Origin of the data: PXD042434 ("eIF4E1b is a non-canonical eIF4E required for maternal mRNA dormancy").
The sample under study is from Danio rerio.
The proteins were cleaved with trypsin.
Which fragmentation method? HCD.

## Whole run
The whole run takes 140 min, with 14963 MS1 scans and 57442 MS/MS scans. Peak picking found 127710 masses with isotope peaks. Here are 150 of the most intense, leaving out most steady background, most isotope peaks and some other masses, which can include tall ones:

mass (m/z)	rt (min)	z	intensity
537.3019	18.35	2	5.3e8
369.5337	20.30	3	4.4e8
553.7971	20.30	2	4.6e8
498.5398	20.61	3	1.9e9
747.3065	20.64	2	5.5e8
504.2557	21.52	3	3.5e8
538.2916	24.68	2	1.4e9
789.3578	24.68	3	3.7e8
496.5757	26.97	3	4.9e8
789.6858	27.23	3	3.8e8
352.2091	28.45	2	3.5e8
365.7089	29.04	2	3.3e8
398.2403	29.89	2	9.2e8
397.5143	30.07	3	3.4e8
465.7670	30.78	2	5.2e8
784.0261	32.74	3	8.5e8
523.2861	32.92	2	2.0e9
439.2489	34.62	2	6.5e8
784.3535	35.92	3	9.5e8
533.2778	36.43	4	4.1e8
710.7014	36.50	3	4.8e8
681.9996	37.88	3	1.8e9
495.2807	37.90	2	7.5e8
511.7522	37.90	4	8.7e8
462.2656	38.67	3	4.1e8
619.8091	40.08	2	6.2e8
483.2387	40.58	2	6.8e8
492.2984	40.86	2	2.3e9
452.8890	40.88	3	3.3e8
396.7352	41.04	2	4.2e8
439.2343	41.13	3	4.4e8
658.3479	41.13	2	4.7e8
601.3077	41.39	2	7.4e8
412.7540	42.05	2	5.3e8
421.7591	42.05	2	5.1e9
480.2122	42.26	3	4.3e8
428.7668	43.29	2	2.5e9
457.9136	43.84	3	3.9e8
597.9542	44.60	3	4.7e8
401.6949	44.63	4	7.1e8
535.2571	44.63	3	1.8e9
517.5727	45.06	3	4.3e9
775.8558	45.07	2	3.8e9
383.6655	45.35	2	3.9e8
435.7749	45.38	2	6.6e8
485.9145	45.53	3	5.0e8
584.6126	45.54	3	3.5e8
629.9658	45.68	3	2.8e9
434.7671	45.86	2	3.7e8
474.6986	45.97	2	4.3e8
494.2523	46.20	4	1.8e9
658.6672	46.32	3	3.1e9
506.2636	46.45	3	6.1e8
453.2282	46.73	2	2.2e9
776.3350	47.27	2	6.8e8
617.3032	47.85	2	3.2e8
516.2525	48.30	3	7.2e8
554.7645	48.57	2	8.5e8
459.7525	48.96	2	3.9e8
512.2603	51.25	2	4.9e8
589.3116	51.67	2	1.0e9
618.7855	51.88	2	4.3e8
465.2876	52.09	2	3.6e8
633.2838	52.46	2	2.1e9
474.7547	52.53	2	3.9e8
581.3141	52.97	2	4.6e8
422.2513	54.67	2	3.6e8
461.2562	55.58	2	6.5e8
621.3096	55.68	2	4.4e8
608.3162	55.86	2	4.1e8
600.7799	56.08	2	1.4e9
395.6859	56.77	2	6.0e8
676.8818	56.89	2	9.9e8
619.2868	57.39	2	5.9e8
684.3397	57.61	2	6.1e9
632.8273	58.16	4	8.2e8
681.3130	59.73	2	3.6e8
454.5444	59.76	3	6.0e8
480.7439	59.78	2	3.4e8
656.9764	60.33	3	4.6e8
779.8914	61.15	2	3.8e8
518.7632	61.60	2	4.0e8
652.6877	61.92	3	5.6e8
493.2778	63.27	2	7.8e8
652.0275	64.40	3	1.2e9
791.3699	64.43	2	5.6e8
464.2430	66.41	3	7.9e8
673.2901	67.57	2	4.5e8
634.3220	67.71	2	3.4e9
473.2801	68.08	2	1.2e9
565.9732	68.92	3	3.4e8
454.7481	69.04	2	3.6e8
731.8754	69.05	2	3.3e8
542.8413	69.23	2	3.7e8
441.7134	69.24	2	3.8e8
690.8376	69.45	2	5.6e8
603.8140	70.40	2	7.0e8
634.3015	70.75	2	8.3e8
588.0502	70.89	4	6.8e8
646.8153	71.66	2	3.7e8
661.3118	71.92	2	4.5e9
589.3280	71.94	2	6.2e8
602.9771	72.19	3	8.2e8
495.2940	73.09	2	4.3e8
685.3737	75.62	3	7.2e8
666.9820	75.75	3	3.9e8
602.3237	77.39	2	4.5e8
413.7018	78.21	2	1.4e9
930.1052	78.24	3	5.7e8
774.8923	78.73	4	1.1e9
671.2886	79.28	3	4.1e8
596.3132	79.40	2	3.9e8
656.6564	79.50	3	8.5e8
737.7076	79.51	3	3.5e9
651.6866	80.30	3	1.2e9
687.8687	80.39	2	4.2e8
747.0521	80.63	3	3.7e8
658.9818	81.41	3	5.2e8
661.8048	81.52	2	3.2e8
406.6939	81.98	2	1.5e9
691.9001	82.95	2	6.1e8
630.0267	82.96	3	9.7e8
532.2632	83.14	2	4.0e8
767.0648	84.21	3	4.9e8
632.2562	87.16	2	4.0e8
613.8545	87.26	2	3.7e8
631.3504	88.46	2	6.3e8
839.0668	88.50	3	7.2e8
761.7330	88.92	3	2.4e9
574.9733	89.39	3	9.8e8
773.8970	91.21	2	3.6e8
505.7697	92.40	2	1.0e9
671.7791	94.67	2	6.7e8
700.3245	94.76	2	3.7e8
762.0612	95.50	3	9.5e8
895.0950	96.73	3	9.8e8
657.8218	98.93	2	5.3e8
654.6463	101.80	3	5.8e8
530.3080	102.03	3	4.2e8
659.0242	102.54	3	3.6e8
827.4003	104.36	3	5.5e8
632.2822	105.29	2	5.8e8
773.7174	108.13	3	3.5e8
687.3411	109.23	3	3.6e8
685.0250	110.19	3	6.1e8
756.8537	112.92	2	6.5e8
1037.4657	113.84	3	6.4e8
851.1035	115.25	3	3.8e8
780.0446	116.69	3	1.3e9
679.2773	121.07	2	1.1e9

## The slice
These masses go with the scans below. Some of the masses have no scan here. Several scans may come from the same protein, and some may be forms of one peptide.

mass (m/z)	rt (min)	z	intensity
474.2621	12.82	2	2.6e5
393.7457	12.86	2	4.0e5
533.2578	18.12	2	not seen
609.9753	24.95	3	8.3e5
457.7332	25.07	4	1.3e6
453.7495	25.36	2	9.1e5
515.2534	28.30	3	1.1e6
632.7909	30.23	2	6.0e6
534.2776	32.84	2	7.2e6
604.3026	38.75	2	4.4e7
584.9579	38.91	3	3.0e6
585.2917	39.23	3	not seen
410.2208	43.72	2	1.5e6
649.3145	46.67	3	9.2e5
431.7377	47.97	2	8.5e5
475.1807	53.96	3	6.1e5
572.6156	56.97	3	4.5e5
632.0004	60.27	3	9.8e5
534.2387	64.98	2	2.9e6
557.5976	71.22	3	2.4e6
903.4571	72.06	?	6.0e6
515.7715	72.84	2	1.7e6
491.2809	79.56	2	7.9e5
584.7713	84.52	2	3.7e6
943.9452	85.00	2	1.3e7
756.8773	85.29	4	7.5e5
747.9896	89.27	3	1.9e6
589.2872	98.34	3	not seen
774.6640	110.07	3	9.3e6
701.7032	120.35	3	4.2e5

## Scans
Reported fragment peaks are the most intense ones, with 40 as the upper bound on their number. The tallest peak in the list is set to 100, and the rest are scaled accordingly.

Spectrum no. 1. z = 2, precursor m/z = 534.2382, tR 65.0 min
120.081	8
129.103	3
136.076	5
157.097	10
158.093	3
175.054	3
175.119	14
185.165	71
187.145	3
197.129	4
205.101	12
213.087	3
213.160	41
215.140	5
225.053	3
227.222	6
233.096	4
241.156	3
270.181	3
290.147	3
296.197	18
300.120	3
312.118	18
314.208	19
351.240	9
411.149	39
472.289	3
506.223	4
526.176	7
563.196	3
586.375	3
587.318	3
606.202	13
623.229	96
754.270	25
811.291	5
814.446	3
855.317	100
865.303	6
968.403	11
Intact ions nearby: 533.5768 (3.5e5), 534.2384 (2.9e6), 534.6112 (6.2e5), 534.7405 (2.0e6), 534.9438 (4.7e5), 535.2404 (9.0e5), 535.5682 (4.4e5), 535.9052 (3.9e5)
Candidate: VLTMPDSC[+45.9877]R - very likely, 90%
Protein: 26S proteasome non-ATPase regulatory subunit 1 (psmd1, F1QK93)
Matched peaks:
120.081	8 unknown
129.103	3 unknown
136.076	5 unknown
157.097	10 unknown
158.093	3 y1-17
175.054	3 unknown
175.119	14 y1
185.165	71 a2
187.145	3 LT-28 internal
197.129	4 LT-18 internal
205.101	12 TM-28 internal
213.087	3 PD internal
213.160	41 b2
215.140	5 LT internal
225.053	3 unknown
227.222	6 unknown
233.096	4 TM internal
241.156	3 unknown
270.181	3 unknown
290.147	3 unknown
296.197	18 b3-18
300.120	3 PDS internal
312.118	18 y5^2+
314.208	19 b3
351.240	9 unknown
411.149	39 y3
472.289	3 unknown
506.223	4 unknown
526.176	7 y4
563.196	3 unknown
586.375	3 unknown
587.318	3 unknown
606.202	13 y5-17
623.229	96 y5
754.270	25 y6
811.291	5 unknown
814.446	3 unknown
855.317	100 y7
865.303	6 unknown
968.403	11 y8

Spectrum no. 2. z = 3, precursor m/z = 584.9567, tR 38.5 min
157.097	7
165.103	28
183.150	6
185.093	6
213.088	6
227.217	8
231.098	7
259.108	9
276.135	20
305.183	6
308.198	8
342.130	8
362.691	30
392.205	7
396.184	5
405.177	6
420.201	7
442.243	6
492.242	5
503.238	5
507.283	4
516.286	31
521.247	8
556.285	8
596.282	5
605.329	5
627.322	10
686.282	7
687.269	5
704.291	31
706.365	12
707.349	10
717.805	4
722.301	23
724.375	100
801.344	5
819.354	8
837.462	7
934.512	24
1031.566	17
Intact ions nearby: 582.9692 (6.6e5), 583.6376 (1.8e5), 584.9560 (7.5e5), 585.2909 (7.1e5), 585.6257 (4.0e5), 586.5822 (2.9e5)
Candidate: FQETESPPLPANHTGK - near certain, 99%
Protein: RAS-related (rras, Q4V9D8)
Matched peaks:
157.097	7 SP-28 internal
165.103	28 unknown
183.150	6 unknown
185.093	6 SP internal
213.088	6 ET-18 internal
227.217	8 unknown
231.098	7 ET internal
259.108	9 b2-17
276.135	20 b2
305.183	6 y3
308.198	8 PPL internal
342.130	8 unknown
362.691	30 y7^2+
392.205	7 unknown
396.184	5 unknown
405.177	6 b3
420.201	7 PANH internal
442.243	6 y4
492.242	5 unknown
503.238	5 unknown
507.283	4 y10-18^2+
516.286	31 y10^2+
521.247	8 PANHT internal
556.285	8 y5
596.282	5 unknown
605.329	5 unknown
627.322	10 y6
686.282	7 unknown
687.269	5 unknown
704.291	31 b6-18
706.365	12 y7-18
707.349	10 y7-17
717.805	4 unknown
722.301	23 b6
724.375	100 y7
801.344	5 b7-18
819.354	8 b7
837.462	7 y8
934.512	24 y9
1031.566	17 y10

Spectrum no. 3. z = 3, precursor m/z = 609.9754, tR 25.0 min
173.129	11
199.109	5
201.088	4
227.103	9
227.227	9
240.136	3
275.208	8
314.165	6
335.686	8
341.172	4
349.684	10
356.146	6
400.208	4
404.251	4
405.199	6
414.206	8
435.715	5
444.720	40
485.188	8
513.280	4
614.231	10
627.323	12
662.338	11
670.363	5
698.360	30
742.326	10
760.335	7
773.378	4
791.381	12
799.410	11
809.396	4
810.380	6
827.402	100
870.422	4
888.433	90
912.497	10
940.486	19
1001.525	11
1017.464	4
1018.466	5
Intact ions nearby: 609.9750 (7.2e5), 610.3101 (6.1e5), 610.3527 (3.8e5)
Candidate: QRVENAELPEEEEKK - near certain, 99%
Protein: 26S proteasome non-ATPase regulatory subunit 1 (psmd1, F1QK93)
Matched peaks:
173.129	11 unknown
199.109	5 PE-28 internal
201.088	4 AE internal
227.103	9 PE internal
227.227	9 unknown
240.136	3 unknown
275.208	8 y2
314.165	6 b5^2+
335.686	8 unknown
341.172	4 b6-17^2+
349.684	10 b6^2+
356.146	6 PEE internal
400.208	4 unknown
404.251	4 y3
405.199	6 b7-18^2+
414.206	8 b7^2+
435.715	5 y7-18^2+
444.720	40 y7^2+
485.188	8 PEEE internal
513.280	4 b4
614.231	10 PEEEE internal
627.323	12 b5
662.338	11 y5
670.363	5 a6
698.360	30 b6
742.326	10 PEEEEK internal
760.335	7 unknown
773.378	4 unknown
791.381	12 y6
799.410	11 a7
809.396	4 b7-18
810.380	6 b7-17
827.402	100 b7
870.422	4 y7-18
888.433	90 y7
912.497	10 a8
940.486	19 b8
1001.525	11 y8
1017.464	4 unknown
1018.466	5 unknown

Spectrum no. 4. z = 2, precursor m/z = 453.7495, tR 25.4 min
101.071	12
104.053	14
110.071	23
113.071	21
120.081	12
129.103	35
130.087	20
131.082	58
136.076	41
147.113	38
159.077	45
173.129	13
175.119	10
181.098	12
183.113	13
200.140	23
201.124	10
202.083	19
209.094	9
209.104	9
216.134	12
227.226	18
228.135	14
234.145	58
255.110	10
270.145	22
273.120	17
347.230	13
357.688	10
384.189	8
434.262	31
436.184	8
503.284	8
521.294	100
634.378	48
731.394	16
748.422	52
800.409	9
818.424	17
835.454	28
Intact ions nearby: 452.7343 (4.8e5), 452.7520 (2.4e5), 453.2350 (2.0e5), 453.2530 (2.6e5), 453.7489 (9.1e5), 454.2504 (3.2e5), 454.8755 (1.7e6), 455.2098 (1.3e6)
Candidate: ASNLSSLSK - near certain, 99%
Protein: Vesicle-trafficking protein SEC22b-B (sec22bb, Q7SXP0) (or a close relative)
Matched peaks:
101.071	12 unknown
104.053	14 unknown
110.071	23 unknown
113.071	21 unknown
120.081	12 unknown
129.103	35 y1-18
130.087	20 y1-17
131.082	58 a2
136.076	41 unknown
147.113	38 y1
159.077	45 b2
173.129	13 LS-28 internal
175.119	10 unknown
181.098	12 unknown
183.113	13 LS-18 internal
200.140	23 NL-28 internal
201.124	10 LS internal
202.083	19 SN internal
209.094	9 unknown
209.104	9 unknown
216.134	12 y2-18
227.226	18 unknown
228.135	14 NL internal
234.145	58 y2
255.110	10 b3-18
270.145	22 unknown
273.120	17 b3
347.230	13 y3
357.688	10 unknown
384.189	8 unknown
434.262	31 y4
436.184	8 unknown
503.284	8 y5-18
521.294	100 y5
634.378	48 y6
731.394	16 y7-17
748.422	52 y7
800.409	9 unknown
818.424	17 y8-17
835.454	28 y8

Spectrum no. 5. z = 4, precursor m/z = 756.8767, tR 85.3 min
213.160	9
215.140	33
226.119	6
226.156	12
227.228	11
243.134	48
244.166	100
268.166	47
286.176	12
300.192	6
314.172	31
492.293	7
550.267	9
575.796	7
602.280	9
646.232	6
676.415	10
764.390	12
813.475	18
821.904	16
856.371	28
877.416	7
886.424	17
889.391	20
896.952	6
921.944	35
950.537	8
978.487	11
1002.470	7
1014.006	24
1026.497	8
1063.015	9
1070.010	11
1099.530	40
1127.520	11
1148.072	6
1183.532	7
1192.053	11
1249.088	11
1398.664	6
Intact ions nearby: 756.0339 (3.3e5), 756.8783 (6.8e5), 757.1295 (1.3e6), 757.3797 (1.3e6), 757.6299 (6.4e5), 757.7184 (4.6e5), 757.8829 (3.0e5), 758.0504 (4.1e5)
Candidate: VSVLEDSGLDAFHAELNKPITADNEDPK - very likely, 90%
Protein: Fatty acid synthase (fasn, A0AC58GYB1)
Matched peaks:
213.160	9 unknown
215.140	33 unknown
226.119	6 unknown
226.156	12 y2-18
227.228	11 unknown
243.134	48 unknown
244.166	100 y2
268.166	47 b3-18
286.176	12 b3
300.192	6 SVL internal
314.172	31 AEL internal
492.293	7 unknown
550.267	9 y10^2+
575.796	7 unknown
602.280	9 y5
646.232	6 unknown
676.415	10 unknown
764.390	12 unknown
813.475	18 unknown
821.904	16 unknown
856.371	28 unknown
877.416	7 unknown
886.424	17 unknown
889.391	20 y8
896.952	6 unknown
921.944	35 unknown
950.537	8 unknown
978.487	11 unknown
1002.470	7 y9
1014.006	24 unknown
1026.497	8 unknown
1063.015	9 y19^2+
1070.010	11 unknown
1099.530	40 y10
1127.520	11 unknown
1148.072	6 y21^2+
1183.532	7 unknown
1192.053	11 unknown
1249.088	11 y23^2+
1398.664	6 unknown

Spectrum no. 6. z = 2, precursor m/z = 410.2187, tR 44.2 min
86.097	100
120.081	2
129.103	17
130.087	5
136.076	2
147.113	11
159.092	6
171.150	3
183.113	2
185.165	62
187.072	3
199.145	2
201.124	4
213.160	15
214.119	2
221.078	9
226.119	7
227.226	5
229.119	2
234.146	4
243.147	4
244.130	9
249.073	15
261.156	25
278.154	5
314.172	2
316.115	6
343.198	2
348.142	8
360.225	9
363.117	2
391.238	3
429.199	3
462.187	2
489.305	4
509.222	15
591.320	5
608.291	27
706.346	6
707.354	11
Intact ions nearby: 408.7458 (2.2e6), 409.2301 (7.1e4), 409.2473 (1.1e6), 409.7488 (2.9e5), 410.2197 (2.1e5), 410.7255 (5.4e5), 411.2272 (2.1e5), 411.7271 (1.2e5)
Candidate: LDAELMK - toss-up, 50%; or IDAELMK - toss-up, 50%
Protein: Charged multivesicular body protein 5 (chmp5, Q7T339)
Matched peaks (best match):
86.097	100 imm(L/I)
120.081	2 unknown
129.103	17 y1-18
130.087	5 y1-17
136.076	2 unknown
147.113	11 y1
159.092	6 unknown
171.150	3 unknown
183.113	2 unknown
185.165	62 unknown
187.072	3 unknown
199.145	2 unknown
201.124	4 a2
213.160	15 unknown
214.119	2 unknown
221.078	9 unknown
226.119	7 unknown
227.226	5 unknown
229.119	2 b2
234.146	4 unknown
243.147	4 unknown
244.130	9 unknown
249.073	15 unknown
261.156	25 unknown
278.154	5 y2
314.172	2 AEL internal
316.115	6 DAE internal
343.198	2 unknown
348.142	8 unknown
360.225	9 unknown
363.117	2 unknown
391.238	3 y3
429.199	3 b4
462.187	2 unknown
489.305	4 unknown
509.222	15 unknown
591.320	5 y5
608.291	27 unknown
706.346	6 y6
707.354	11 unknown

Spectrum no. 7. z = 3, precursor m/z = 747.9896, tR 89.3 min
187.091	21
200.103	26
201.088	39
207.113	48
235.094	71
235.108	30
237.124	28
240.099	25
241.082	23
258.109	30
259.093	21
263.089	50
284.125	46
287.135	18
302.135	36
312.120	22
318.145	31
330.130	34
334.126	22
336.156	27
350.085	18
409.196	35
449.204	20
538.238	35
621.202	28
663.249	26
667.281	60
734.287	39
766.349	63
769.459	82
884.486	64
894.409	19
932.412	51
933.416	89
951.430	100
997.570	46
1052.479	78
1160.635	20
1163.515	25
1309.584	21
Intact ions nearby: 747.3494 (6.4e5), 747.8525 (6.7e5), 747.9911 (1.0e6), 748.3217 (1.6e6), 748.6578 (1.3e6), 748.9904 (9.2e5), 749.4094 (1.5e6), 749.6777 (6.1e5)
Candidate: LC[+45.9877]AEEAAAQEQTGQVEEC[+45.9877]LK - toss-up, 40%
Matched peaks:
187.091	21 unknown
200.103	26 AQ internal
201.088	39 AE internal
207.113	48 unknown
235.094	71 a2
235.108	30 unknown
237.124	28 unknown
240.099	25 QE-18 internal
241.082	23 EE-18 internal
258.109	30 QE internal
259.093	21 EE internal
263.089	50 b2
284.125	46 unknown
287.135	18 QTG internal
302.135	36 unknown
312.120	22 AEE-18 internal
318.145	31 unknown
330.130	34 AEE internal
334.126	22 b3
336.156	27 unknown
350.085	18 C[+45.9877]AE internal
409.196	35 y3
449.204	20 unknown
538.238	35 y4
621.202	28 unknown
663.249	26 b6
667.281	60 y5
734.287	39 b7
766.349	63 y6
769.459	82 unknown
884.486	64 unknown
894.409	19 y7
932.412	51 unknown
933.416	89 y8-18
951.430	100 y8
997.570	46 unknown
1052.479	78 y9
1160.635	20 unknown
1163.515	25 y10-17
1309.584	21 y11

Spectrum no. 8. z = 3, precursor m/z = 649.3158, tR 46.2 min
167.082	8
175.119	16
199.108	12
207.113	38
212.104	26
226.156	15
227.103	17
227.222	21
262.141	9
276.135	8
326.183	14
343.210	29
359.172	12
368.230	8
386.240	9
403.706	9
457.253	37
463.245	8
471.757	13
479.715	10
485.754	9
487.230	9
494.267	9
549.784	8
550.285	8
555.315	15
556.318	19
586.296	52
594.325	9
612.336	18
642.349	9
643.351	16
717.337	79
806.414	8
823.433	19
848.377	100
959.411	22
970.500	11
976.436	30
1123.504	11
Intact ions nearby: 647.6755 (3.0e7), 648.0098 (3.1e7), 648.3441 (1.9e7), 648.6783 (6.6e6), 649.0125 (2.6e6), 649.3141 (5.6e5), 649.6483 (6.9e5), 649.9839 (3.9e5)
Candidate: KKEPEPNFQMMENPAR - near certain, 99%
Protein: 26S proteasome non-ATPase regulatory subunit 1 (psmd1, F1QK93)
Matched peaks:
167.082	8 unknown
175.119	16 y1
199.108	12 EP-28 internal
207.113	38 unknown
212.104	26 PN internal
226.156	15 unknown
227.103	17 EP internal
227.222	21 unknown
262.141	9 unknown
276.135	8 FQ internal
326.183	14 y3-17
343.210	29 y3
359.172	12 y6^2+
368.230	8 b3-18
386.240	9 b3
403.706	9 b7-17^2+
457.253	37 y4
463.245	8 unknown
471.757	13 unknown
479.715	10 y8-18^2+
485.754	9 b8^2+
487.230	9 PNFQ internal
494.267	9 unknown
549.784	8 b9^2+
550.285	8 b9^2+ 13C
555.315	15 unknown
556.318	19 unknown
586.296	52 y5
594.325	9 b5-18
612.336	18 b5
642.349	9 unknown
643.351	16 unknown
717.337	79 y6
806.414	8 unknown
823.433	19 b7
848.377	100 y7
959.411	22 y8-17
970.500	11 b8
976.436	30 y8
1123.504	11 y9

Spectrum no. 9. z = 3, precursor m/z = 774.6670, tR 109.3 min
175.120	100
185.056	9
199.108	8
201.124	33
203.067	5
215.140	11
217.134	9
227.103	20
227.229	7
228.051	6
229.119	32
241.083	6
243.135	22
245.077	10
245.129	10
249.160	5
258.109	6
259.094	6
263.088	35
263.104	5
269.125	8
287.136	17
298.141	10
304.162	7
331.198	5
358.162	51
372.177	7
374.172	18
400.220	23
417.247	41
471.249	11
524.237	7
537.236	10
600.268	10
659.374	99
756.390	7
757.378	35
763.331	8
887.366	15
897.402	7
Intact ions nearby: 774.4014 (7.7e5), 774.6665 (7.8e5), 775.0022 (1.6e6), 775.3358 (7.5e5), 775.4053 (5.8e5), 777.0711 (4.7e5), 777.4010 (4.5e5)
Candidate: IEEEEQEPEAPEPFEYIDE - toss-up, 60%
Protein: 26S proteasome non-ATPase regulatory subunit 1 (psmd1, F1QK93), if the peptide is right
Matched peaks:
175.120	100 unknown
185.056	9 unknown
199.108	8 unknown
201.124	33 unknown
203.067	5 unknown
215.140	11 a2
217.134	9 unknown
227.103	20 unknown
227.229	7 unknown
228.051	6 unknown
229.119	32 unknown
241.083	6 unknown
243.135	22 b2
245.077	10 y2-18
245.129	10 unknown
249.160	5 unknown
258.109	6 unknown
259.094	6 unknown
263.088	35 y2
263.104	5 unknown
269.125	8 unknown
287.136	17 unknown
298.141	10 PEA internal
304.162	7 unknown
331.198	5 unknown
358.162	51 y3-18
372.177	7 b3
374.172	18 EPF internal
400.220	23 unknown
417.247	41 unknown
471.249	11 unknown
524.237	7 PEAPE internal
537.236	10 PFEY internal
600.268	10 PEPFE internal
659.374	99 unknown
756.390	7 unknown
757.378	35 unknown
763.331	8 PEPFEY internal
887.366	15 b7
897.402	7 unknown

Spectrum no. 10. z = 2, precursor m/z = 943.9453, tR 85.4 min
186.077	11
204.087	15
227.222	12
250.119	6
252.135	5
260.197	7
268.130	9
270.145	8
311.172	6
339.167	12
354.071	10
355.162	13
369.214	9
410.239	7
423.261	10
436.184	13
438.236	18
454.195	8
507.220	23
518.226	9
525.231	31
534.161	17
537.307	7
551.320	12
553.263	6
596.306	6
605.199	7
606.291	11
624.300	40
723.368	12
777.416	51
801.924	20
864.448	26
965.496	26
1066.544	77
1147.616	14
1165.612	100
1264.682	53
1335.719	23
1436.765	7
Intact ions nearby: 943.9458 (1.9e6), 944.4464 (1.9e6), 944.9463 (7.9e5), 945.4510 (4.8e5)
Candidate: no reliable match

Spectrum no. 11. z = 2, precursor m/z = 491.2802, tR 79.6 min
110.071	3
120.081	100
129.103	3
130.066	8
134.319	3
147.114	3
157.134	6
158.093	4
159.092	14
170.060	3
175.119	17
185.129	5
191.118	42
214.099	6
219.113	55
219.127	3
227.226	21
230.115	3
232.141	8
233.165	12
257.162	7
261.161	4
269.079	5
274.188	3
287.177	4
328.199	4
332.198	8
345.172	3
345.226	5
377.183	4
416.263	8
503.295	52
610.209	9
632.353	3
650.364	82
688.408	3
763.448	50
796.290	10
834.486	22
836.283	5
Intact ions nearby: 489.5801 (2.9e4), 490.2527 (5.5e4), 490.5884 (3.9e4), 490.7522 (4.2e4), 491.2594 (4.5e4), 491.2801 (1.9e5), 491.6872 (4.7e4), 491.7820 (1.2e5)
Candidate: FALFSAAVR - near certain, 99%
Protein: Coiled-coil domain-containing 51 (ccdc51, F1QRW6)
Matched peaks:
110.071	3 unknown
120.081	100 imm(F)
129.103	3 unknown
130.066	8 unknown
134.319	3 unknown
147.114	3 unknown
157.134	6 AL-28 internal
158.093	4 y1-17
159.092	14 unknown
170.060	3 unknown
175.119	17 y1
185.129	5 AL internal
191.118	42 a2
214.099	6 unknown
219.113	55 b2
219.127	3 unknown
227.226	21 unknown
230.115	3 SAA internal
232.141	8 unknown
233.165	12 LF-28 internal
257.162	7 y2-17
261.161	4 LF internal
269.079	5 unknown
274.188	3 y2
287.177	4 unknown
328.199	4 y3-17
332.198	8 b3
345.172	3 unknown
345.226	5 y3
377.183	4 FSAA internal
416.263	8 y4
503.295	52 y5
610.209	9 unknown
632.353	3 y6-18
650.364	82 y6
688.408	3 unknown
763.448	50 y7
796.290	10 unknown
834.486	22 y8
836.283	5 unknown

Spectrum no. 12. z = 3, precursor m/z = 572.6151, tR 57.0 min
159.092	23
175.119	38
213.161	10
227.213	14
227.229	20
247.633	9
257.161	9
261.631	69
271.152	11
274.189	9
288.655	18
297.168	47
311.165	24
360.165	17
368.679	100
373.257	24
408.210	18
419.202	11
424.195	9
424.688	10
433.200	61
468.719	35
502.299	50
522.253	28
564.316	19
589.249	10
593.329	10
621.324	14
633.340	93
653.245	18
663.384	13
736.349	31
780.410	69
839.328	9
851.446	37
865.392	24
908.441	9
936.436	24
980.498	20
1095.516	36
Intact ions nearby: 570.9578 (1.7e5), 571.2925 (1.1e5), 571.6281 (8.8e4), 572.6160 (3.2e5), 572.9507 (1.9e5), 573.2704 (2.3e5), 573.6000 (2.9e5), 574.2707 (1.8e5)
Candidate: NRHNVDEAFMEVVR - near certain, 99%
Protein: RAS-related (rras, Q4V9D8)
Matched peaks:
159.092	23 unknown
175.119	38 y1
213.161	10 unknown
227.213	14 unknown
227.229	20 unknown
247.633	9 unknown
257.161	9 y2-17
261.631	69 b4^2+
271.152	11 b2
274.189	9 y2
288.655	18 unknown
297.168	47 unknown
311.165	24 b5^2+
360.165	17 b6-17^2+
368.679	100 b6^2+
373.257	24 y3
408.210	18 b3
419.202	11 unknown
424.195	9 b7-18^2+
424.688	10 b7-17^2+
433.200	61 b7^2+
468.719	35 b8^2+
502.299	50 y4
522.253	28 b4
564.316	19 unknown
589.249	10 unknown
593.329	10 a5
621.324	14 b5
633.340	93 y5
653.245	18 unknown
663.384	13 unknown
736.349	31 b6
780.410	69 y6
839.328	9 unknown
851.446	37 y7
865.392	24 b7
908.441	9 a8
936.436	24 b8
980.498	20 y8
1095.516	36 y9

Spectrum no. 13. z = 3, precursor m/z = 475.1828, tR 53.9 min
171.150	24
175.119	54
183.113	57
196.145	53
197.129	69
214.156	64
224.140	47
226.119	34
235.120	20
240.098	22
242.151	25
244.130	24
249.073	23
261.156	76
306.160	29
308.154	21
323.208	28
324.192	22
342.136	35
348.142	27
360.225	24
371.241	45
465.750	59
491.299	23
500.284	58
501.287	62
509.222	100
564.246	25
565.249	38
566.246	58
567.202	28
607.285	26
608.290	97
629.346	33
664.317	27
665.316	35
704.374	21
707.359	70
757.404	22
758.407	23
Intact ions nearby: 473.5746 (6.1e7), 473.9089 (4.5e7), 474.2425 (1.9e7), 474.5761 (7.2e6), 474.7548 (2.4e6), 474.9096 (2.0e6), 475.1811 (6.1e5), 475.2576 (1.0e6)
Candidate: unidentified

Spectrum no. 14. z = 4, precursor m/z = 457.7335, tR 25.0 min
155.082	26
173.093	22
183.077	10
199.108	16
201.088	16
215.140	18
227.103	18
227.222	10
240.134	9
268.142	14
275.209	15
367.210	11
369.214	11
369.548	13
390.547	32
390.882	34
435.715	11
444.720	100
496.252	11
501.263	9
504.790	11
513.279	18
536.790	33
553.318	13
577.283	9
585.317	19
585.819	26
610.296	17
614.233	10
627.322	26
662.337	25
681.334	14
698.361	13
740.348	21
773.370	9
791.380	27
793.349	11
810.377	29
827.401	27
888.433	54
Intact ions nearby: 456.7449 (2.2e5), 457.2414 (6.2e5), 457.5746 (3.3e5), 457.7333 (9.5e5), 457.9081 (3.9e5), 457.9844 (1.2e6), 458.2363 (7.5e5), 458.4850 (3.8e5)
Same neutral mass as scan 3, in a different charge state and at about the same time. The peaks in common include that scan's b5, b6, b7, y2, y5, y6, y7 and y7^2+.
Candidate: QRVENAELPEEEEKK - near certain, 99%
Protein: 26S proteasome non-ATPase regulatory subunit 1 (psmd1, F1QK93)
Matched peaks:
155.082	26 unknown
173.093	22 AE-28 internal
183.077	10 AE-18 internal
199.108	16 PE-28 internal
201.088	16 AE internal
215.140	18 unknown
227.103	18 PE internal
227.222	10 unknown
240.134	9 unknown
268.142	14 b2-17
275.209	15 y2
367.210	11 b3-17
369.214	11 unknown
369.548	13 unknown
390.547	32 unknown
390.882	34 unknown
435.715	11 y7-18^2+
444.720	100 y7^2+
496.252	11 b4-17
501.263	9 y8^2+
504.790	11 unknown
513.279	18 b4
536.790	33 unknown
553.318	13 unknown
577.283	9 unknown
585.317	19 unknown
585.819	26 unknown
610.296	17 b5-17
614.233	10 PEEEE internal
627.322	26 b5
662.337	25 y5
681.334	14 b6-17
698.361	13 b6
740.348	21 unknown
773.370	9 y6-18
791.380	27 y6
793.349	11 unknown
810.377	29 b7-17
827.401	27 b7
888.433	54 y7

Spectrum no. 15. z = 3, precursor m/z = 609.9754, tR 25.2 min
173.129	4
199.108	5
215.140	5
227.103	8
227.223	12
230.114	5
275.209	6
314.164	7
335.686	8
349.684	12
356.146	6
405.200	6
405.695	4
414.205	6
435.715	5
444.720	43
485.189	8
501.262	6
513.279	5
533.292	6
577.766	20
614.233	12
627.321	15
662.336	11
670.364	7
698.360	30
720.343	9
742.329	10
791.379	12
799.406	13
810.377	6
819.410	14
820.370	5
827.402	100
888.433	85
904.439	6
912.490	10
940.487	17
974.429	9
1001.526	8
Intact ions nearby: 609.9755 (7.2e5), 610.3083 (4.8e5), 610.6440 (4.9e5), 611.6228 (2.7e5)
The same precursor as scan 3 and at about the same time. The peaks in common include that scan's b7^2+, b8, y2, y5, y6, y7, y7^2+ and y8.
Candidate: QRVENAELPEEEEKK - near certain, 99%
Protein: 26S proteasome non-ATPase regulatory subunit 1 (psmd1, F1QK93)
Matched peaks:
173.129	4 unknown
199.108	5 PE-28 internal
215.140	5 unknown
227.103	8 PE internal
227.223	12 unknown
230.114	5 unknown
275.209	6 y2
314.164	7 b5^2+
335.686	8 unknown
349.684	12 b6^2+
356.146	6 PEE internal
405.200	6 b7-18^2+
405.695	4 b7-17^2+
414.205	6 b7^2+
435.715	5 y7-18^2+
444.720	43 y7^2+
485.189	8 PEEE internal
501.262	6 y8^2+
513.279	5 b4
533.292	6 y4
577.766	20 unknown
614.233	12 PEEEE internal
627.321	15 b5
662.336	11 y5
670.364	7 a6
698.360	30 b6
720.343	9 unknown
742.329	10 PEEEEK internal
791.379	12 y6
799.406	13 a7
810.377	6 b7-17
819.410	14 unknown
820.370	5 unknown
827.402	100 b7
888.433	85 y7
904.439	6 unknown
912.490	10 a8
940.487	17 b8
974.429	9 unknown
1001.526	8 y8

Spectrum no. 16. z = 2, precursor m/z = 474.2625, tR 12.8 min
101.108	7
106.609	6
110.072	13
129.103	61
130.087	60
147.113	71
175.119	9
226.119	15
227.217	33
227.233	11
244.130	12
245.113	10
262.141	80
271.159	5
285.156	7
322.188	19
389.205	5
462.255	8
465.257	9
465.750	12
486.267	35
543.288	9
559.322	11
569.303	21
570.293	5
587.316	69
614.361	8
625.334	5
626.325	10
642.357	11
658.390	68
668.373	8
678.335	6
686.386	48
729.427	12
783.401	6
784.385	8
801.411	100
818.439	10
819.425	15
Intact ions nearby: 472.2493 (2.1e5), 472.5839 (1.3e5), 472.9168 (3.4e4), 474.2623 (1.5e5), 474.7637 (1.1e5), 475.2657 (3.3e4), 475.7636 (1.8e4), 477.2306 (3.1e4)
Candidate: RLSETVDK - very likely, 95%
Protein: Liprin-alpha-1 isoform X1 (ppfia1, A0AC58HS31)
Matched peaks:
101.108	7 imm(K)
106.609	6 unknown
110.072	13 unknown
129.103	61 y1-18
130.087	60 y1-17
147.113	71 y1
175.119	9 unknown
226.119	15 unknown
227.217	33 unknown
227.233	11 unknown
244.130	12 y2-18
245.113	10 y2-17
262.141	80 y2
271.159	5 unknown
285.156	7 b5-18^2+
322.188	19 unknown
389.205	5 unknown
462.255	8 y4
465.257	9 precursor-18^2+
465.750	12 precursor-17^2+
486.267	35 b4
543.288	9 unknown
559.322	11 a5
569.303	21 b5-18
570.293	5 b5-17
587.316	69 b5
614.361	8 unknown
625.334	5 unknown
626.325	10 unknown
642.357	11 unknown
658.390	68 a6
668.373	8 b6-18
678.335	6 y6
686.386	48 b6
729.427	12 unknown
783.401	6 b7-18
784.385	8 b7-17
801.411	100 b7
818.439	10 unknown
819.425	15 unknown

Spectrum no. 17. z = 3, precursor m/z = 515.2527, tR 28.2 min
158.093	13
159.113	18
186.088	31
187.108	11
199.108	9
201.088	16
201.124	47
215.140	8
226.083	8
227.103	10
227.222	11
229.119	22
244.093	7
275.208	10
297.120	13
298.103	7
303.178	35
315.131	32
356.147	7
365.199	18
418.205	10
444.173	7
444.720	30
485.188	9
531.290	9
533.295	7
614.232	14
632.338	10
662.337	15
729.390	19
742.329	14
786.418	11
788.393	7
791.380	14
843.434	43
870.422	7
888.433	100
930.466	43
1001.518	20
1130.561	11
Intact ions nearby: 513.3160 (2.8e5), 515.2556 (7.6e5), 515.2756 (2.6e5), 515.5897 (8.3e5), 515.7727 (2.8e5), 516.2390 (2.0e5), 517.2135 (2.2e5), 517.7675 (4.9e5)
Against scan 3, the neutral mass is about 284.17 Da lighter. Recurring here: that scan's y2, y5, y6, y7, y7^2+ and y8. Shifted by that mass: that scan's b4 to 229.119 (b2 here).
Candidate: VENAELPEEEEKK - very likely, 90%
Protein: 26S proteasome non-ATPase regulatory subunit 1 (psmd1, F1QK93)
Matched peaks:
158.093	13 unknown
159.113	18 unknown
186.088	31 unknown
187.108	11 unknown
199.108	9 unknown
201.088	16 unknown
201.124	47 a2
215.140	8 unknown
226.083	8 unknown
227.103	10 unknown
227.222	11 unknown
229.119	22 b2
244.093	7 unknown
275.208	10 y2
297.120	13 ENA-18 internal
298.103	7 unknown
303.178	35 unknown
315.131	32 ENA internal
356.147	7 PEE internal
365.199	18 unknown
418.205	10 unknown
444.173	7 ENAE internal
444.720	30 y7^2+
485.188	9 PEEE internal
531.290	9 unknown
533.295	7 y4
614.232	14 PEEEE internal
632.338	10 unknown
662.337	15 y5
729.390	19 unknown
742.329	14 PEEEEK internal
786.418	11 unknown
788.393	7 unknown
791.380	14 y6
843.434	43 unknown
870.422	7 y7-18
888.433	100 y7
930.466	43 unknown
1001.518	20 y8
1130.561	11 y9

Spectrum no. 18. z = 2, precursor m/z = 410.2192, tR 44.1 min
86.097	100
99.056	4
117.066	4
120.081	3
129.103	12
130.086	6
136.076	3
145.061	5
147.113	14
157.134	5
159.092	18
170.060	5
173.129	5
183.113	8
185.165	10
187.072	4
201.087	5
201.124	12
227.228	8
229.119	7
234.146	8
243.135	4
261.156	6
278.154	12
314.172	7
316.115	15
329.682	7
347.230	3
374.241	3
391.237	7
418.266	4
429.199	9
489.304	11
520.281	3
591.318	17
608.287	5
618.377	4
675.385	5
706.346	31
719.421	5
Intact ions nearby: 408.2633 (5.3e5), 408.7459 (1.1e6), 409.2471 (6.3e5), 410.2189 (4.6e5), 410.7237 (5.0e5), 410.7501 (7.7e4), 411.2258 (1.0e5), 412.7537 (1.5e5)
Candidate: LDAELMK - toss-up, 50%; or IDAELMK - toss-up, 50%
Protein: Charged multivesicular body protein 5 (chmp5, Q7T339)
Matched peaks (best match):
86.097	100 imm(L/I)
99.056	4 unknown
117.066	4 unknown
120.081	3 unknown
129.103	12 y1-18
130.086	6 y1-17
136.076	3 unknown
145.061	5 unknown
147.113	14 y1
157.134	5 unknown
159.092	18 unknown
170.060	5 unknown
173.129	5 unknown
183.113	8 unknown
185.165	10 unknown
187.072	4 DA internal
201.087	5 AE internal
201.124	12 a2
227.228	8 unknown
229.119	7 b2
234.146	8 unknown
243.135	4 EL internal
261.156	6 unknown
278.154	12 y2
314.172	7 AEL internal
316.115	15 DAE internal
329.682	7 unknown
347.230	3 unknown
374.241	3 unknown
391.237	7 y3
418.266	4 unknown
429.199	9 b4
489.304	11 unknown
520.281	3 y4
591.318	17 y5
608.287	5 unknown
618.377	4 unknown
675.385	5 unknown
706.346	31 y6
719.421	5 unknown
Looks chimeric with: GSWAALSK (2+), giving b2 145.061, y2 234.146, y3 347.230, y4 418.266, y5 489.304, y6 675.385

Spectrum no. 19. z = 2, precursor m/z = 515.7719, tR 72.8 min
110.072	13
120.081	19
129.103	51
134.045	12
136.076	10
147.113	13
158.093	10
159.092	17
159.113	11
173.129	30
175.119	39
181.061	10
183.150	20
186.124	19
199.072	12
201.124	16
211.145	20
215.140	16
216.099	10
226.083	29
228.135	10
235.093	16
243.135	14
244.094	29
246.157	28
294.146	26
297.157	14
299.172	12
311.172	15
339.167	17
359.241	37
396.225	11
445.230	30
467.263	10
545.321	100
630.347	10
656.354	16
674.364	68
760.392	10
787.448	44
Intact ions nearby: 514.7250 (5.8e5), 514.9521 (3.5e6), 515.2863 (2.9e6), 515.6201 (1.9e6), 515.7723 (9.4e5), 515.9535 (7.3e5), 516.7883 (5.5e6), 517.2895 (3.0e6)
Candidate: ENLEWLAR - near certain, 99%
Protein: 26S proteasome non-ATPase regulatory subunit 1 (psmd1, F1QK93)
Matched peaks:
110.072	13 unknown
120.081	19 unknown
129.103	51 unknown
134.045	12 unknown
136.076	10 unknown
147.113	13 unknown
158.093	10 y1-17
159.092	17 imm(W)
159.113	11 unknown
173.129	30 unknown
175.119	39 y1
181.061	10 unknown
183.150	20 unknown
186.124	19 unknown
199.072	12 unknown
201.124	16 unknown
211.145	20 unknown
215.140	16 LE-28 internal
216.099	10 a2
226.083	29 b2-18
228.135	10 unknown
235.093	16 unknown
243.135	14 LE internal
244.094	29 b2
246.157	28 y2
294.146	26 unknown
297.157	14 unknown
299.172	12 unknown
311.172	15 unknown
339.167	17 b3-18
359.241	37 y3
396.225	11 unknown
445.230	30 unknown
467.263	10 unknown
545.321	100 y4
630.347	10 unknown
656.354	16 y5-18
674.364	68 y5
760.392	10 unknown
787.448	44 y6
Looks chimeric with: LGGASVVSLEGKPLTD (3+), giving y1 134.045, b3 228.135, y2 235.093, b4 299.172, y4 445.230, y6 630.347

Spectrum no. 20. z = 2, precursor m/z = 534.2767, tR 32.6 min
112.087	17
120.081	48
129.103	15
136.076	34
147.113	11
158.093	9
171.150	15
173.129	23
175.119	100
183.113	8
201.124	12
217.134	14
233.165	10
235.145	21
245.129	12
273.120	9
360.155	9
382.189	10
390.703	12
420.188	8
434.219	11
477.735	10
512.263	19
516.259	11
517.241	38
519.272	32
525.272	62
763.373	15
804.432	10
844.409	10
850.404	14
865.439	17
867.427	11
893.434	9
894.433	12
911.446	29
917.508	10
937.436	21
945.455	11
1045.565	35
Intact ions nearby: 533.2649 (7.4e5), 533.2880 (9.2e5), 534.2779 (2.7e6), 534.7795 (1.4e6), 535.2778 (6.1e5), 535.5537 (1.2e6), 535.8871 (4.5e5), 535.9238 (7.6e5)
Candidate: unassigned

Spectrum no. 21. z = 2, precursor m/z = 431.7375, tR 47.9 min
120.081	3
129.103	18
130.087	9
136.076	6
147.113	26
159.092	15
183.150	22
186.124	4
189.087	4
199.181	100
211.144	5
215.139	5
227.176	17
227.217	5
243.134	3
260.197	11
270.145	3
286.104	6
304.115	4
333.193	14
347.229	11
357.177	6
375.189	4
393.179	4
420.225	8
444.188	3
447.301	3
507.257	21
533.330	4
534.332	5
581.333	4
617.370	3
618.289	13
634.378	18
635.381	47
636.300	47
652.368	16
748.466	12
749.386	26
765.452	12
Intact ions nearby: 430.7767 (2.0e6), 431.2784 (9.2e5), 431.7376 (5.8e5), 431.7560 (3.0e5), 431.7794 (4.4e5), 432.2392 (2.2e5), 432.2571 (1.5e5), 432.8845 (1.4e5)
Candidate: LLESSWK - near certain, 98%
Protein: Tetraspanin-31 (tspan31, Q7ZUB3)
Matched peaks:
120.081	3 unknown
129.103	18 y1-18
130.087	9 y1-17
136.076	6 unknown
147.113	26 y1
159.092	15 imm(W)
183.150	22 unknown
186.124	4 unknown
189.087	4 unknown
199.181	100 a2
211.144	5 unknown
215.139	5 LE-28 internal
227.176	17 b2
227.217	5 unknown
243.134	3 LE internal
260.197	11 unknown
270.145	3 unknown
286.104	6 ESS-18 internal
304.115	4 ESS internal
333.193	14 y2
347.229	11 unknown
357.177	6 unknown
375.189	4 unknown
393.179	4 unknown
420.225	8 y3
444.188	3 unknown
447.301	3 unknown
507.257	21 y4
533.330	4 unknown
534.332	5 unknown
581.333	4 unknown
617.370	3 unknown
618.289	13 y5-18
634.378	18 unknown
635.381	47 unknown
636.300	47 y5
652.368	16 unknown
748.466	12 unknown
749.386	26 y6
765.452	12 unknown

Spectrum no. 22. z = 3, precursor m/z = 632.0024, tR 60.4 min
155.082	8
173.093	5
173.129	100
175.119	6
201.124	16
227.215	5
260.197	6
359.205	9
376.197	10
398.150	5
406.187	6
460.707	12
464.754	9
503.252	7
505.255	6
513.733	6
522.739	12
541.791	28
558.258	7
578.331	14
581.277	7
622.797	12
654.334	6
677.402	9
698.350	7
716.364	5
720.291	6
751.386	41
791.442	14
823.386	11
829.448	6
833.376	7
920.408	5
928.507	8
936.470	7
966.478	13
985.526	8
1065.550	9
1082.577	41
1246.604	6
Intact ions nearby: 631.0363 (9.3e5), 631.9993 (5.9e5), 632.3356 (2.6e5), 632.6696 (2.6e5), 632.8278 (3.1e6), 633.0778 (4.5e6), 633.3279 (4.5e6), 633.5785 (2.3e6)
Candidate: not identified
Some peaks fit a peptide that may have been co-isolated: SIEMHHQGLQTALPGHNVGFNIK (4+), giving b2 201.124, y2 260.197, y5 578.331, y6 677.402, y7 791.442, b8 920.408, y9 985.526, y10 1082.577

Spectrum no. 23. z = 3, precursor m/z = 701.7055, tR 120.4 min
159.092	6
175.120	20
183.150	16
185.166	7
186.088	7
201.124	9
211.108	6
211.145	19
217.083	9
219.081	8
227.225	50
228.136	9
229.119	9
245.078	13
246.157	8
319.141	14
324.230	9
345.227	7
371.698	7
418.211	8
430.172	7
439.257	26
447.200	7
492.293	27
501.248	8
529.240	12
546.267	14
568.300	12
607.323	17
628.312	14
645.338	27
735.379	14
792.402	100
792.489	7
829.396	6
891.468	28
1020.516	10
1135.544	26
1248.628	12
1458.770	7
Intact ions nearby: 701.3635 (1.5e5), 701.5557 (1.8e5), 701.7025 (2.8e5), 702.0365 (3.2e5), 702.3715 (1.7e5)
Candidate: VQGNFVPLLDEVGQDFVAR - near certain, 99%
Protein: Cholesterol side-chain cleavage enzyme, mitochondrial (cyp11a1.2, A0A8M9Q8E0)
Matched peaks:
159.092	6 unknown
175.120	20 y1
183.150	16 PL-28 internal
185.166	7 unknown
186.088	7 QG internal
201.124	9 LD-28 internal
211.108	6 b2-17
211.145	19 PL internal
217.083	9 DE-28 internal
219.081	8 unknown
227.225	50 unknown
228.136	9 b2
229.119	9 LD internal
245.078	13 DE internal
246.157	8 y2
319.141	14 GNF internal
324.230	9 PLL internal
345.227	7 y3
371.698	7 unknown
418.211	8 GNFV internal
430.172	7 unknown
439.257	26 PLLD internal
447.200	7 QGNF internal
492.293	27 y4
501.248	8 unknown
529.240	12 b5-17
546.267	14 b5
568.300	12 PLLDE internal
607.323	17 y5
628.312	14 b6-17
645.338	27 b6
735.379	14 y6
792.402	100 y7
792.489	7 unknown
829.396	6 unknown
891.468	28 y8
1020.516	10 y9
1135.544	26 y10
1248.628	12 y11
1458.770	7 y13

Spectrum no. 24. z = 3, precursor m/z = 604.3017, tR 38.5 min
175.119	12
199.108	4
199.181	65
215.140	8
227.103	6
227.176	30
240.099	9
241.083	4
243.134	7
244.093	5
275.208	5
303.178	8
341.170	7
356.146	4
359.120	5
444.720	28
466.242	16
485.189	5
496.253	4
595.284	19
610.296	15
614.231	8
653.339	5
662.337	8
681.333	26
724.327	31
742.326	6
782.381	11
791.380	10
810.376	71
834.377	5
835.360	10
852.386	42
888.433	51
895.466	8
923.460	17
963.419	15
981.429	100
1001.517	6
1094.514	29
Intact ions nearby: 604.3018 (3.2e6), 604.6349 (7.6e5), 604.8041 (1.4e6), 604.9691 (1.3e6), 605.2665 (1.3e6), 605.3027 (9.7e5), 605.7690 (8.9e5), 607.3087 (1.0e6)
Relative to scan 3, this peptide measures about 17.02 Da lighter. The peaks in common include scan 3's y2, y5, y6, y7, y7^2+ and y8. Moved by the same mass, divided by the ion's charge: scan 3's b4 to 496.253, b5 to 610.296, b6 to 681.333, b6^2+ to 341.170, b7 to 810.376.
Candidate: [-17.0265]-QRVENAELPEEEEKK - near certain, 99%
Protein: 26S proteasome non-ATPase regulatory subunit 1 (psmd1, F1QK93)
Matched peaks:
175.119	12 unknown
199.108	4 unknown
199.181	65 unknown
215.140	8 unknown
227.103	6 unknown
227.176	30 unknown
240.099	9 unknown
241.083	4 unknown
243.134	7 unknown
244.093	5 unknown
275.208	5 y2
303.178	8 unknown
341.170	7 b6^2+
356.146	4 PEE internal
359.120	5 unknown
444.720	28 y7^2+
466.242	16 unknown
485.189	5 PEEE internal
496.253	4 b4
595.284	19 unknown
610.296	15 b5
614.231	8 PEEEE internal
653.339	5 a6
662.337	8 y5
681.333	26 b6
724.327	31 unknown
742.326	6 PEEEEK internal
782.381	11 a7
791.380	10 y6
810.376	71 b7
834.377	5 unknown
835.360	10 unknown
852.386	42 unknown
888.433	51 y7
895.466	8 a8
923.460	17 b8
963.419	15 unknown
981.429	100 unknown
1001.517	6 y8
1094.514	29 unknown

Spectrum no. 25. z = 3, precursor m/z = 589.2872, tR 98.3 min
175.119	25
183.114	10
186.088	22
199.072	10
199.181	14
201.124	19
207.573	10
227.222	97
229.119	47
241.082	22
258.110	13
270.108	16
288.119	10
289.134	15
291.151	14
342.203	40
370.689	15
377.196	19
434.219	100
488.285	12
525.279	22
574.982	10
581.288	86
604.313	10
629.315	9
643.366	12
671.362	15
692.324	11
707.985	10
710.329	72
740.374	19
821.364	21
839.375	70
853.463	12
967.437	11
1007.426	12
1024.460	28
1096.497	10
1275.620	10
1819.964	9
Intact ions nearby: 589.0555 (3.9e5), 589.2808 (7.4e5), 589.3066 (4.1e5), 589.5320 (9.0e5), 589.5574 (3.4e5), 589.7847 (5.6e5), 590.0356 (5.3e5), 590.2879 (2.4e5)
Candidate: LDILDTAGQEEFGAMR - near certain, 99%
Protein: RAS-related (rras, Q4V9D8)
Matched peaks:
175.119	25 y1
183.114	10 unknown
186.088	22 GQ internal
199.072	10 unknown
199.181	14 unknown
201.124	19 a2
207.573	10 unknown
227.222	97 unknown
229.119	47 b2
241.082	22 unknown
258.110	13 QE internal
270.108	16 DTA-18 internal
288.119	10 DTA internal
289.134	15 y2-17
291.151	14 y5^2+
342.203	40 b3
370.689	15 unknown
377.196	19 y3
434.219	100 y4
488.285	12 unknown
525.279	22 unknown
574.982	10 unknown
581.288	86 y5
604.313	10 unknown
629.315	9 unknown
643.366	12 a6
671.362	15 b6
692.324	11 y6-18
707.985	10 unknown
710.329	72 y6
740.374	19 unknown
821.364	21 y7-18
839.375	70 y7
853.463	12 unknown
967.437	11 y8
1007.426	12 y9-17
1024.460	28 y9
1096.497	10 unknown
1275.620	10 unknown
1819.964	9 unknown

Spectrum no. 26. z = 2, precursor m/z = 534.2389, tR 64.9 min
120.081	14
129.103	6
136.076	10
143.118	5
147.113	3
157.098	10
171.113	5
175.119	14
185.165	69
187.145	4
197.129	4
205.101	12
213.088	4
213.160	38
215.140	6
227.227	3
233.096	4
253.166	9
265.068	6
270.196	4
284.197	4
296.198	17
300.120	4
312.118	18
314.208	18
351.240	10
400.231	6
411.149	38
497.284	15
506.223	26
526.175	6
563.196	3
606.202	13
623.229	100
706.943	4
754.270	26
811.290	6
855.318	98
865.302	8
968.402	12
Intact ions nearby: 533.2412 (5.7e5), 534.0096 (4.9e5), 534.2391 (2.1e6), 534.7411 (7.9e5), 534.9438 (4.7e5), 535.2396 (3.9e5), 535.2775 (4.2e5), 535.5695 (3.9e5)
The same precursor as scan 1 and at about the same time. The peaks in common include scan 1's y1, y3, y4, y5, y5^2+, y6, y7 and y8.
Candidate: VLTMPDSC[+45.9877]R - very likely, 90%
Protein: 26S proteasome non-ATPase regulatory subunit 1 (psmd1, F1QK93)
Matched peaks:
120.081	14 unknown
129.103	6 unknown
136.076	10 unknown
143.118	5 unknown
147.113	3 unknown
157.098	10 unknown
171.113	5 unknown
175.119	14 y1
185.165	69 a2
187.145	4 LT-28 internal
197.129	4 LT-18 internal
205.101	12 TM-28 internal
213.088	4 PD internal
213.160	38 b2
215.140	6 LT internal
227.227	3 unknown
233.096	4 TM internal
253.166	9 unknown
265.068	6 unknown
270.196	4 unknown
284.197	4 unknown
296.198	17 b3-18
300.120	4 PDS internal
312.118	18 y5^2+
314.208	18 b3
351.240	10 unknown
400.231	6 unknown
411.149	38 y3
497.284	15 unknown
506.223	26 unknown
526.175	6 y4
563.196	3 unknown
606.202	13 y5-17
623.229	100 y5
706.943	4 unknown
754.270	26 y6
811.290	6 unknown
855.318	98 y7
865.302	8 unknown
968.402	12 y8

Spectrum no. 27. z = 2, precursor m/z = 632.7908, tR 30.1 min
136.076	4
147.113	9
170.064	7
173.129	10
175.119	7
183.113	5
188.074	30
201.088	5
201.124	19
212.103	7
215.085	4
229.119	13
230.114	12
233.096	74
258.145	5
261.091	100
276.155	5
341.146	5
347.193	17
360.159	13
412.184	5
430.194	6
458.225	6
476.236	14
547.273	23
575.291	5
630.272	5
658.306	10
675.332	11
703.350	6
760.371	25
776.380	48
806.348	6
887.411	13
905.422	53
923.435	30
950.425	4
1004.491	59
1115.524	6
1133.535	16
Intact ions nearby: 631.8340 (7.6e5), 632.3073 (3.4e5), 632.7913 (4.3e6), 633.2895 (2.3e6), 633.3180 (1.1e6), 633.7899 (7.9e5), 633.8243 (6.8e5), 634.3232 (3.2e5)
Candidate: MEVETQAEAEK - near certain, 99%
Protein: 26S proteasome non-ATPase regulatory subunit 1 (psmd1, F1QK93)
Matched peaks:
136.076	4 unknown
147.113	9 y1
170.064	7 unknown
173.129	10 unknown
175.119	7 unknown
183.113	5 unknown
188.074	30 unknown
201.088	5 AE internal
201.124	19 EV-28 internal
212.103	7 unknown
215.085	4 unknown
229.119	13 EV internal
230.114	12 unknown
233.096	74 a2
258.145	5 y2-18
261.091	100 b2
276.155	5 y2
341.146	5 unknown
347.193	17 y3
360.159	13 b3
412.184	5 unknown
430.194	6 ETQA internal
458.225	6 y4-18
476.236	14 y4
547.273	23 y5
575.291	5 unknown
630.272	5 unknown
658.306	10 y6-17
675.332	11 y6
703.350	6 unknown
760.371	25 unknown
776.380	48 y7
806.348	6 unknown
887.411	13 y8-18
905.422	53 y8
923.435	30 unknown
950.425	4 unknown
1004.491	59 y9
1115.524	6 y10-18
1133.535	16 y10
Looks chimeric with: AASIYGGAGGQGTR (2+), giving y1 175.119, b3 230.114, y6 575.291, y8 703.350, y9 760.371, y10 923.435

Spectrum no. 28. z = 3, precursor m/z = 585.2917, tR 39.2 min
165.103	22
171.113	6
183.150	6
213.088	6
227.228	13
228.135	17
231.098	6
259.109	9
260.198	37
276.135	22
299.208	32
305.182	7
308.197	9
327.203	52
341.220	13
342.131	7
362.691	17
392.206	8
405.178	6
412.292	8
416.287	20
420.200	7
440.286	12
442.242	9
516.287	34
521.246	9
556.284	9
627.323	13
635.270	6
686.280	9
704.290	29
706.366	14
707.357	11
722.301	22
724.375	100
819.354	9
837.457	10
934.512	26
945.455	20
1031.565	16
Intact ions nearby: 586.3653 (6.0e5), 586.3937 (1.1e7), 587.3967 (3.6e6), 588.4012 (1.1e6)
Candidate: FQETESPPLPANHTGK with an M+1 precursor - near certain, 99%
Protein: RAS-related (rras, Q4V9D8)
Matched peaks:
165.103	22 unknown
171.113	6 unknown
183.150	6 unknown
213.088	6 ET-18 internal
227.228	13 unknown
228.135	17 unknown
231.098	6 ET internal
259.109	9 b2-17
260.198	37 unknown
276.135	22 b2
299.208	32 unknown
305.182	7 y3
308.197	9 PPL internal
327.203	52 unknown
341.220	13 unknown
342.131	7 unknown
362.691	17 y7^2+
392.206	8 unknown
405.178	6 b3
412.292	8 unknown
416.287	20 unknown
420.200	7 PANH internal
440.286	12 unknown
442.242	9 y4
516.287	34 y10^2+
521.246	9 PANHT internal
556.284	9 y5
627.323	13 y6
635.270	6 b5
686.280	9 unknown
704.290	29 b6-18
706.366	14 y7-18
707.357	11 unknown
722.301	22 b6
724.375	100 y7
819.354	9 b7
837.457	10 y8
934.512	26 y9
945.455	20 unknown
1031.565	16 y10

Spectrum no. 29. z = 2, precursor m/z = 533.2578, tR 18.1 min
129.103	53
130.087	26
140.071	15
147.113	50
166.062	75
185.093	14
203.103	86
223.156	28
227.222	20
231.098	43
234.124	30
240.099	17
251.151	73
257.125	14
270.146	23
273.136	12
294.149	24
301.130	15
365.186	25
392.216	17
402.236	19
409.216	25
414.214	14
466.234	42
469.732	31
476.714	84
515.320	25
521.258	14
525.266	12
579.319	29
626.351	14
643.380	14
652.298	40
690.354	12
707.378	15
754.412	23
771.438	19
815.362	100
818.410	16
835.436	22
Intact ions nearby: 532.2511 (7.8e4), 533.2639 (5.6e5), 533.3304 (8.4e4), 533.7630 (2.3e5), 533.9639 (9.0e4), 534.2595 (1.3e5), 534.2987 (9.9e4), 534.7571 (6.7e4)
Candidate: IHYMESSAK - near certain, 99%
Protein: RAS-related (rras, Q4V9D8)
Matched peaks:
129.103	53 y1-18
130.087	26 y1-17
140.071	15 unknown
147.113	50 y1
166.062	75 unknown
185.093	14 unknown
203.103	86 unknown
223.156	28 a2
227.222	20 unknown
231.098	43 unknown
234.124	30 unknown
240.099	17 unknown
251.151	73 b2
257.125	14 unknown
270.146	23 unknown
273.136	12 unknown
294.149	24 unknown
301.130	15 unknown
365.186	25 unknown
392.216	17 y4
402.236	19 unknown
409.216	25 unknown
414.214	14 b3
466.234	42 unknown
469.732	31 unknown
476.714	84 y8^2+
515.320	25 unknown
521.258	14 y5
525.266	12 unknown
579.319	29 unknown
626.351	14 unknown
643.380	14 unknown
652.298	40 y6
690.354	12 unknown
707.378	15 unknown
754.412	23 unknown
771.438	19 unknown
815.362	100 y7
818.410	16 unknown
835.436	22 unknown

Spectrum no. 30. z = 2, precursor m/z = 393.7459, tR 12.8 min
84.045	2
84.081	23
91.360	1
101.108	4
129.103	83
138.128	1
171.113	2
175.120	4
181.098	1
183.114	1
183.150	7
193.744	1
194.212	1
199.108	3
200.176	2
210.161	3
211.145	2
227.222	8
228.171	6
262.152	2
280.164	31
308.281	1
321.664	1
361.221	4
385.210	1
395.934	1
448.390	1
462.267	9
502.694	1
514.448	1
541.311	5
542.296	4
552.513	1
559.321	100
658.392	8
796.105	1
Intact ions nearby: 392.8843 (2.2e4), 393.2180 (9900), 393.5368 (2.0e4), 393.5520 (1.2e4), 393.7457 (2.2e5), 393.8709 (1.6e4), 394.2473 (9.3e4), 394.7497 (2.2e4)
Candidate: KVPTVSR - near certain, 99%
Protein: Vesicle-trafficking protein SEC22b-B (sec22bb, Q7SXP0)
Matched peaks:
84.045	2 unknown
84.081	23 imm(K-17)
91.360	1 unknown
101.108	4 a1
129.103	83 unknown
138.128	1 unknown
171.113	2 PT-28 internal
175.120	4 y1
181.098	1 PT-18 internal
183.114	1 unknown
183.150	7 unknown
193.744	1 unknown
194.212	1 unknown
199.108	3 PT internal
200.176	2 a2
210.161	3 b2-18
211.145	2 b2-17
227.222	8 unknown
228.171	6 b2
262.152	2 y2
280.164	31 y5^2+
308.281	1 unknown
321.664	1 unknown
361.221	4 y3
385.210	1 PTVS internal
395.934	1 unknown
448.390	1 unknown
462.267	9 y4
502.694	1 unknown
514.448	1 unknown
541.311	5 y5-18
542.296	4 y5-17
552.513	1 unknown
559.321	100 y5
658.392	8 y6
796.105	1 unknown

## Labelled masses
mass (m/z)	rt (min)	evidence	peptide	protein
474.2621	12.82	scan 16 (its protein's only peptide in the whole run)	RLSETVDK	ppfia1 (rests on one peptide)
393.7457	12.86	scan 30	KVPTVSR	sec22bb
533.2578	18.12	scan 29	IHYMESSAK	rras
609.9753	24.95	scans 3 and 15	QRVENAELPEEEEKK	psmd1
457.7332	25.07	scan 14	QRVENAELPEEEEKK	psmd1
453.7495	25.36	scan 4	ASNLSSLSK	sec22bb (or a close relative)
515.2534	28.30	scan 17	VENAELPEEEEKK	psmd1
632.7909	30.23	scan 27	MEVETQAEAEK	psmd1
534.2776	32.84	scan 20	not assigned	-
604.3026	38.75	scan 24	[-17.0265]-QRVENAELPEEEEKK	psmd1
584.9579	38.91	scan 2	FQETESPPLPANHTGK	rras
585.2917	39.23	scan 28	FQETESPPLPANHTGK with an M+1 precursor	rras
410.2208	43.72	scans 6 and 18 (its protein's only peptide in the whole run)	LDAELMK (I or L uncertain)	chmp5 (rests on one peptide)
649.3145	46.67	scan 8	KKEPEPNFQMMENPAR	psmd1
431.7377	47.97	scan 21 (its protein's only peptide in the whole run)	LLESSWK	tspan31 (rests on one peptide)
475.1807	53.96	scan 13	not assigned	-
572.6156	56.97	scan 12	NRHNVDEAFMEVVR	rras
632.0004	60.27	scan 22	not assigned	-
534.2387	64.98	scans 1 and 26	VLTMPDSC[+45.9877]R	psmd1
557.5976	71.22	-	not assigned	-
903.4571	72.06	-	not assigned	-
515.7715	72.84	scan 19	ENLEWLAR	psmd1
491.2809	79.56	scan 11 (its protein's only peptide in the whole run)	FALFSAAVR	ccdc51 (rests on one peptide)
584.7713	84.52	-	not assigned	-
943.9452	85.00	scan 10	not assigned	-
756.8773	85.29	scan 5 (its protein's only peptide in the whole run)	VSVLEDSGLDAFHAELNKPITADNEDPK	fasn (rests on one peptide)
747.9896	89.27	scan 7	LC[+45.9877]AEEAAAQEQTGQVEEC[+45.9877]LK (only a guess)	-
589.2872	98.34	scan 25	LDILDTAGQEEFGAMR	rras
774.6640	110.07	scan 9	IEEEEQEPEAPEPFEYIDE (uncertain)	psmd1, if the peptide is right
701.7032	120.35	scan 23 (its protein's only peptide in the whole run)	VQGNFVPLLDEVGQDFVAR	cyp11a1.2 (rests on one peptide)

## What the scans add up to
- Scans 1, 3, 8, 14, 15, 17, 19, 24, 26 and 27: 6 peptides of 26S proteasome non-ATPase regulatory subunit 1 (psmd1, F1QK93). These scans cover residues 111-125, 389-396, 855-865, 879-894 and 902-910 of its 964 residues. Scan 9 may belong here too.
- Scans 2, 12, 25, 28 and 29: 4 peptides of RAS-related (rras, Q4V9D8). These scans cover residues 56-71, 143-165 and 170-185 of its 196 residues.
- Scans 4 and 30: 2 peptides of Vesicle-trafficking protein SEC22b-B (sec22bb, Q7SXP0). These scans cover residues 102-108 and 170-178 of its 215 residues. 1 of the peptides could also come from a close relative.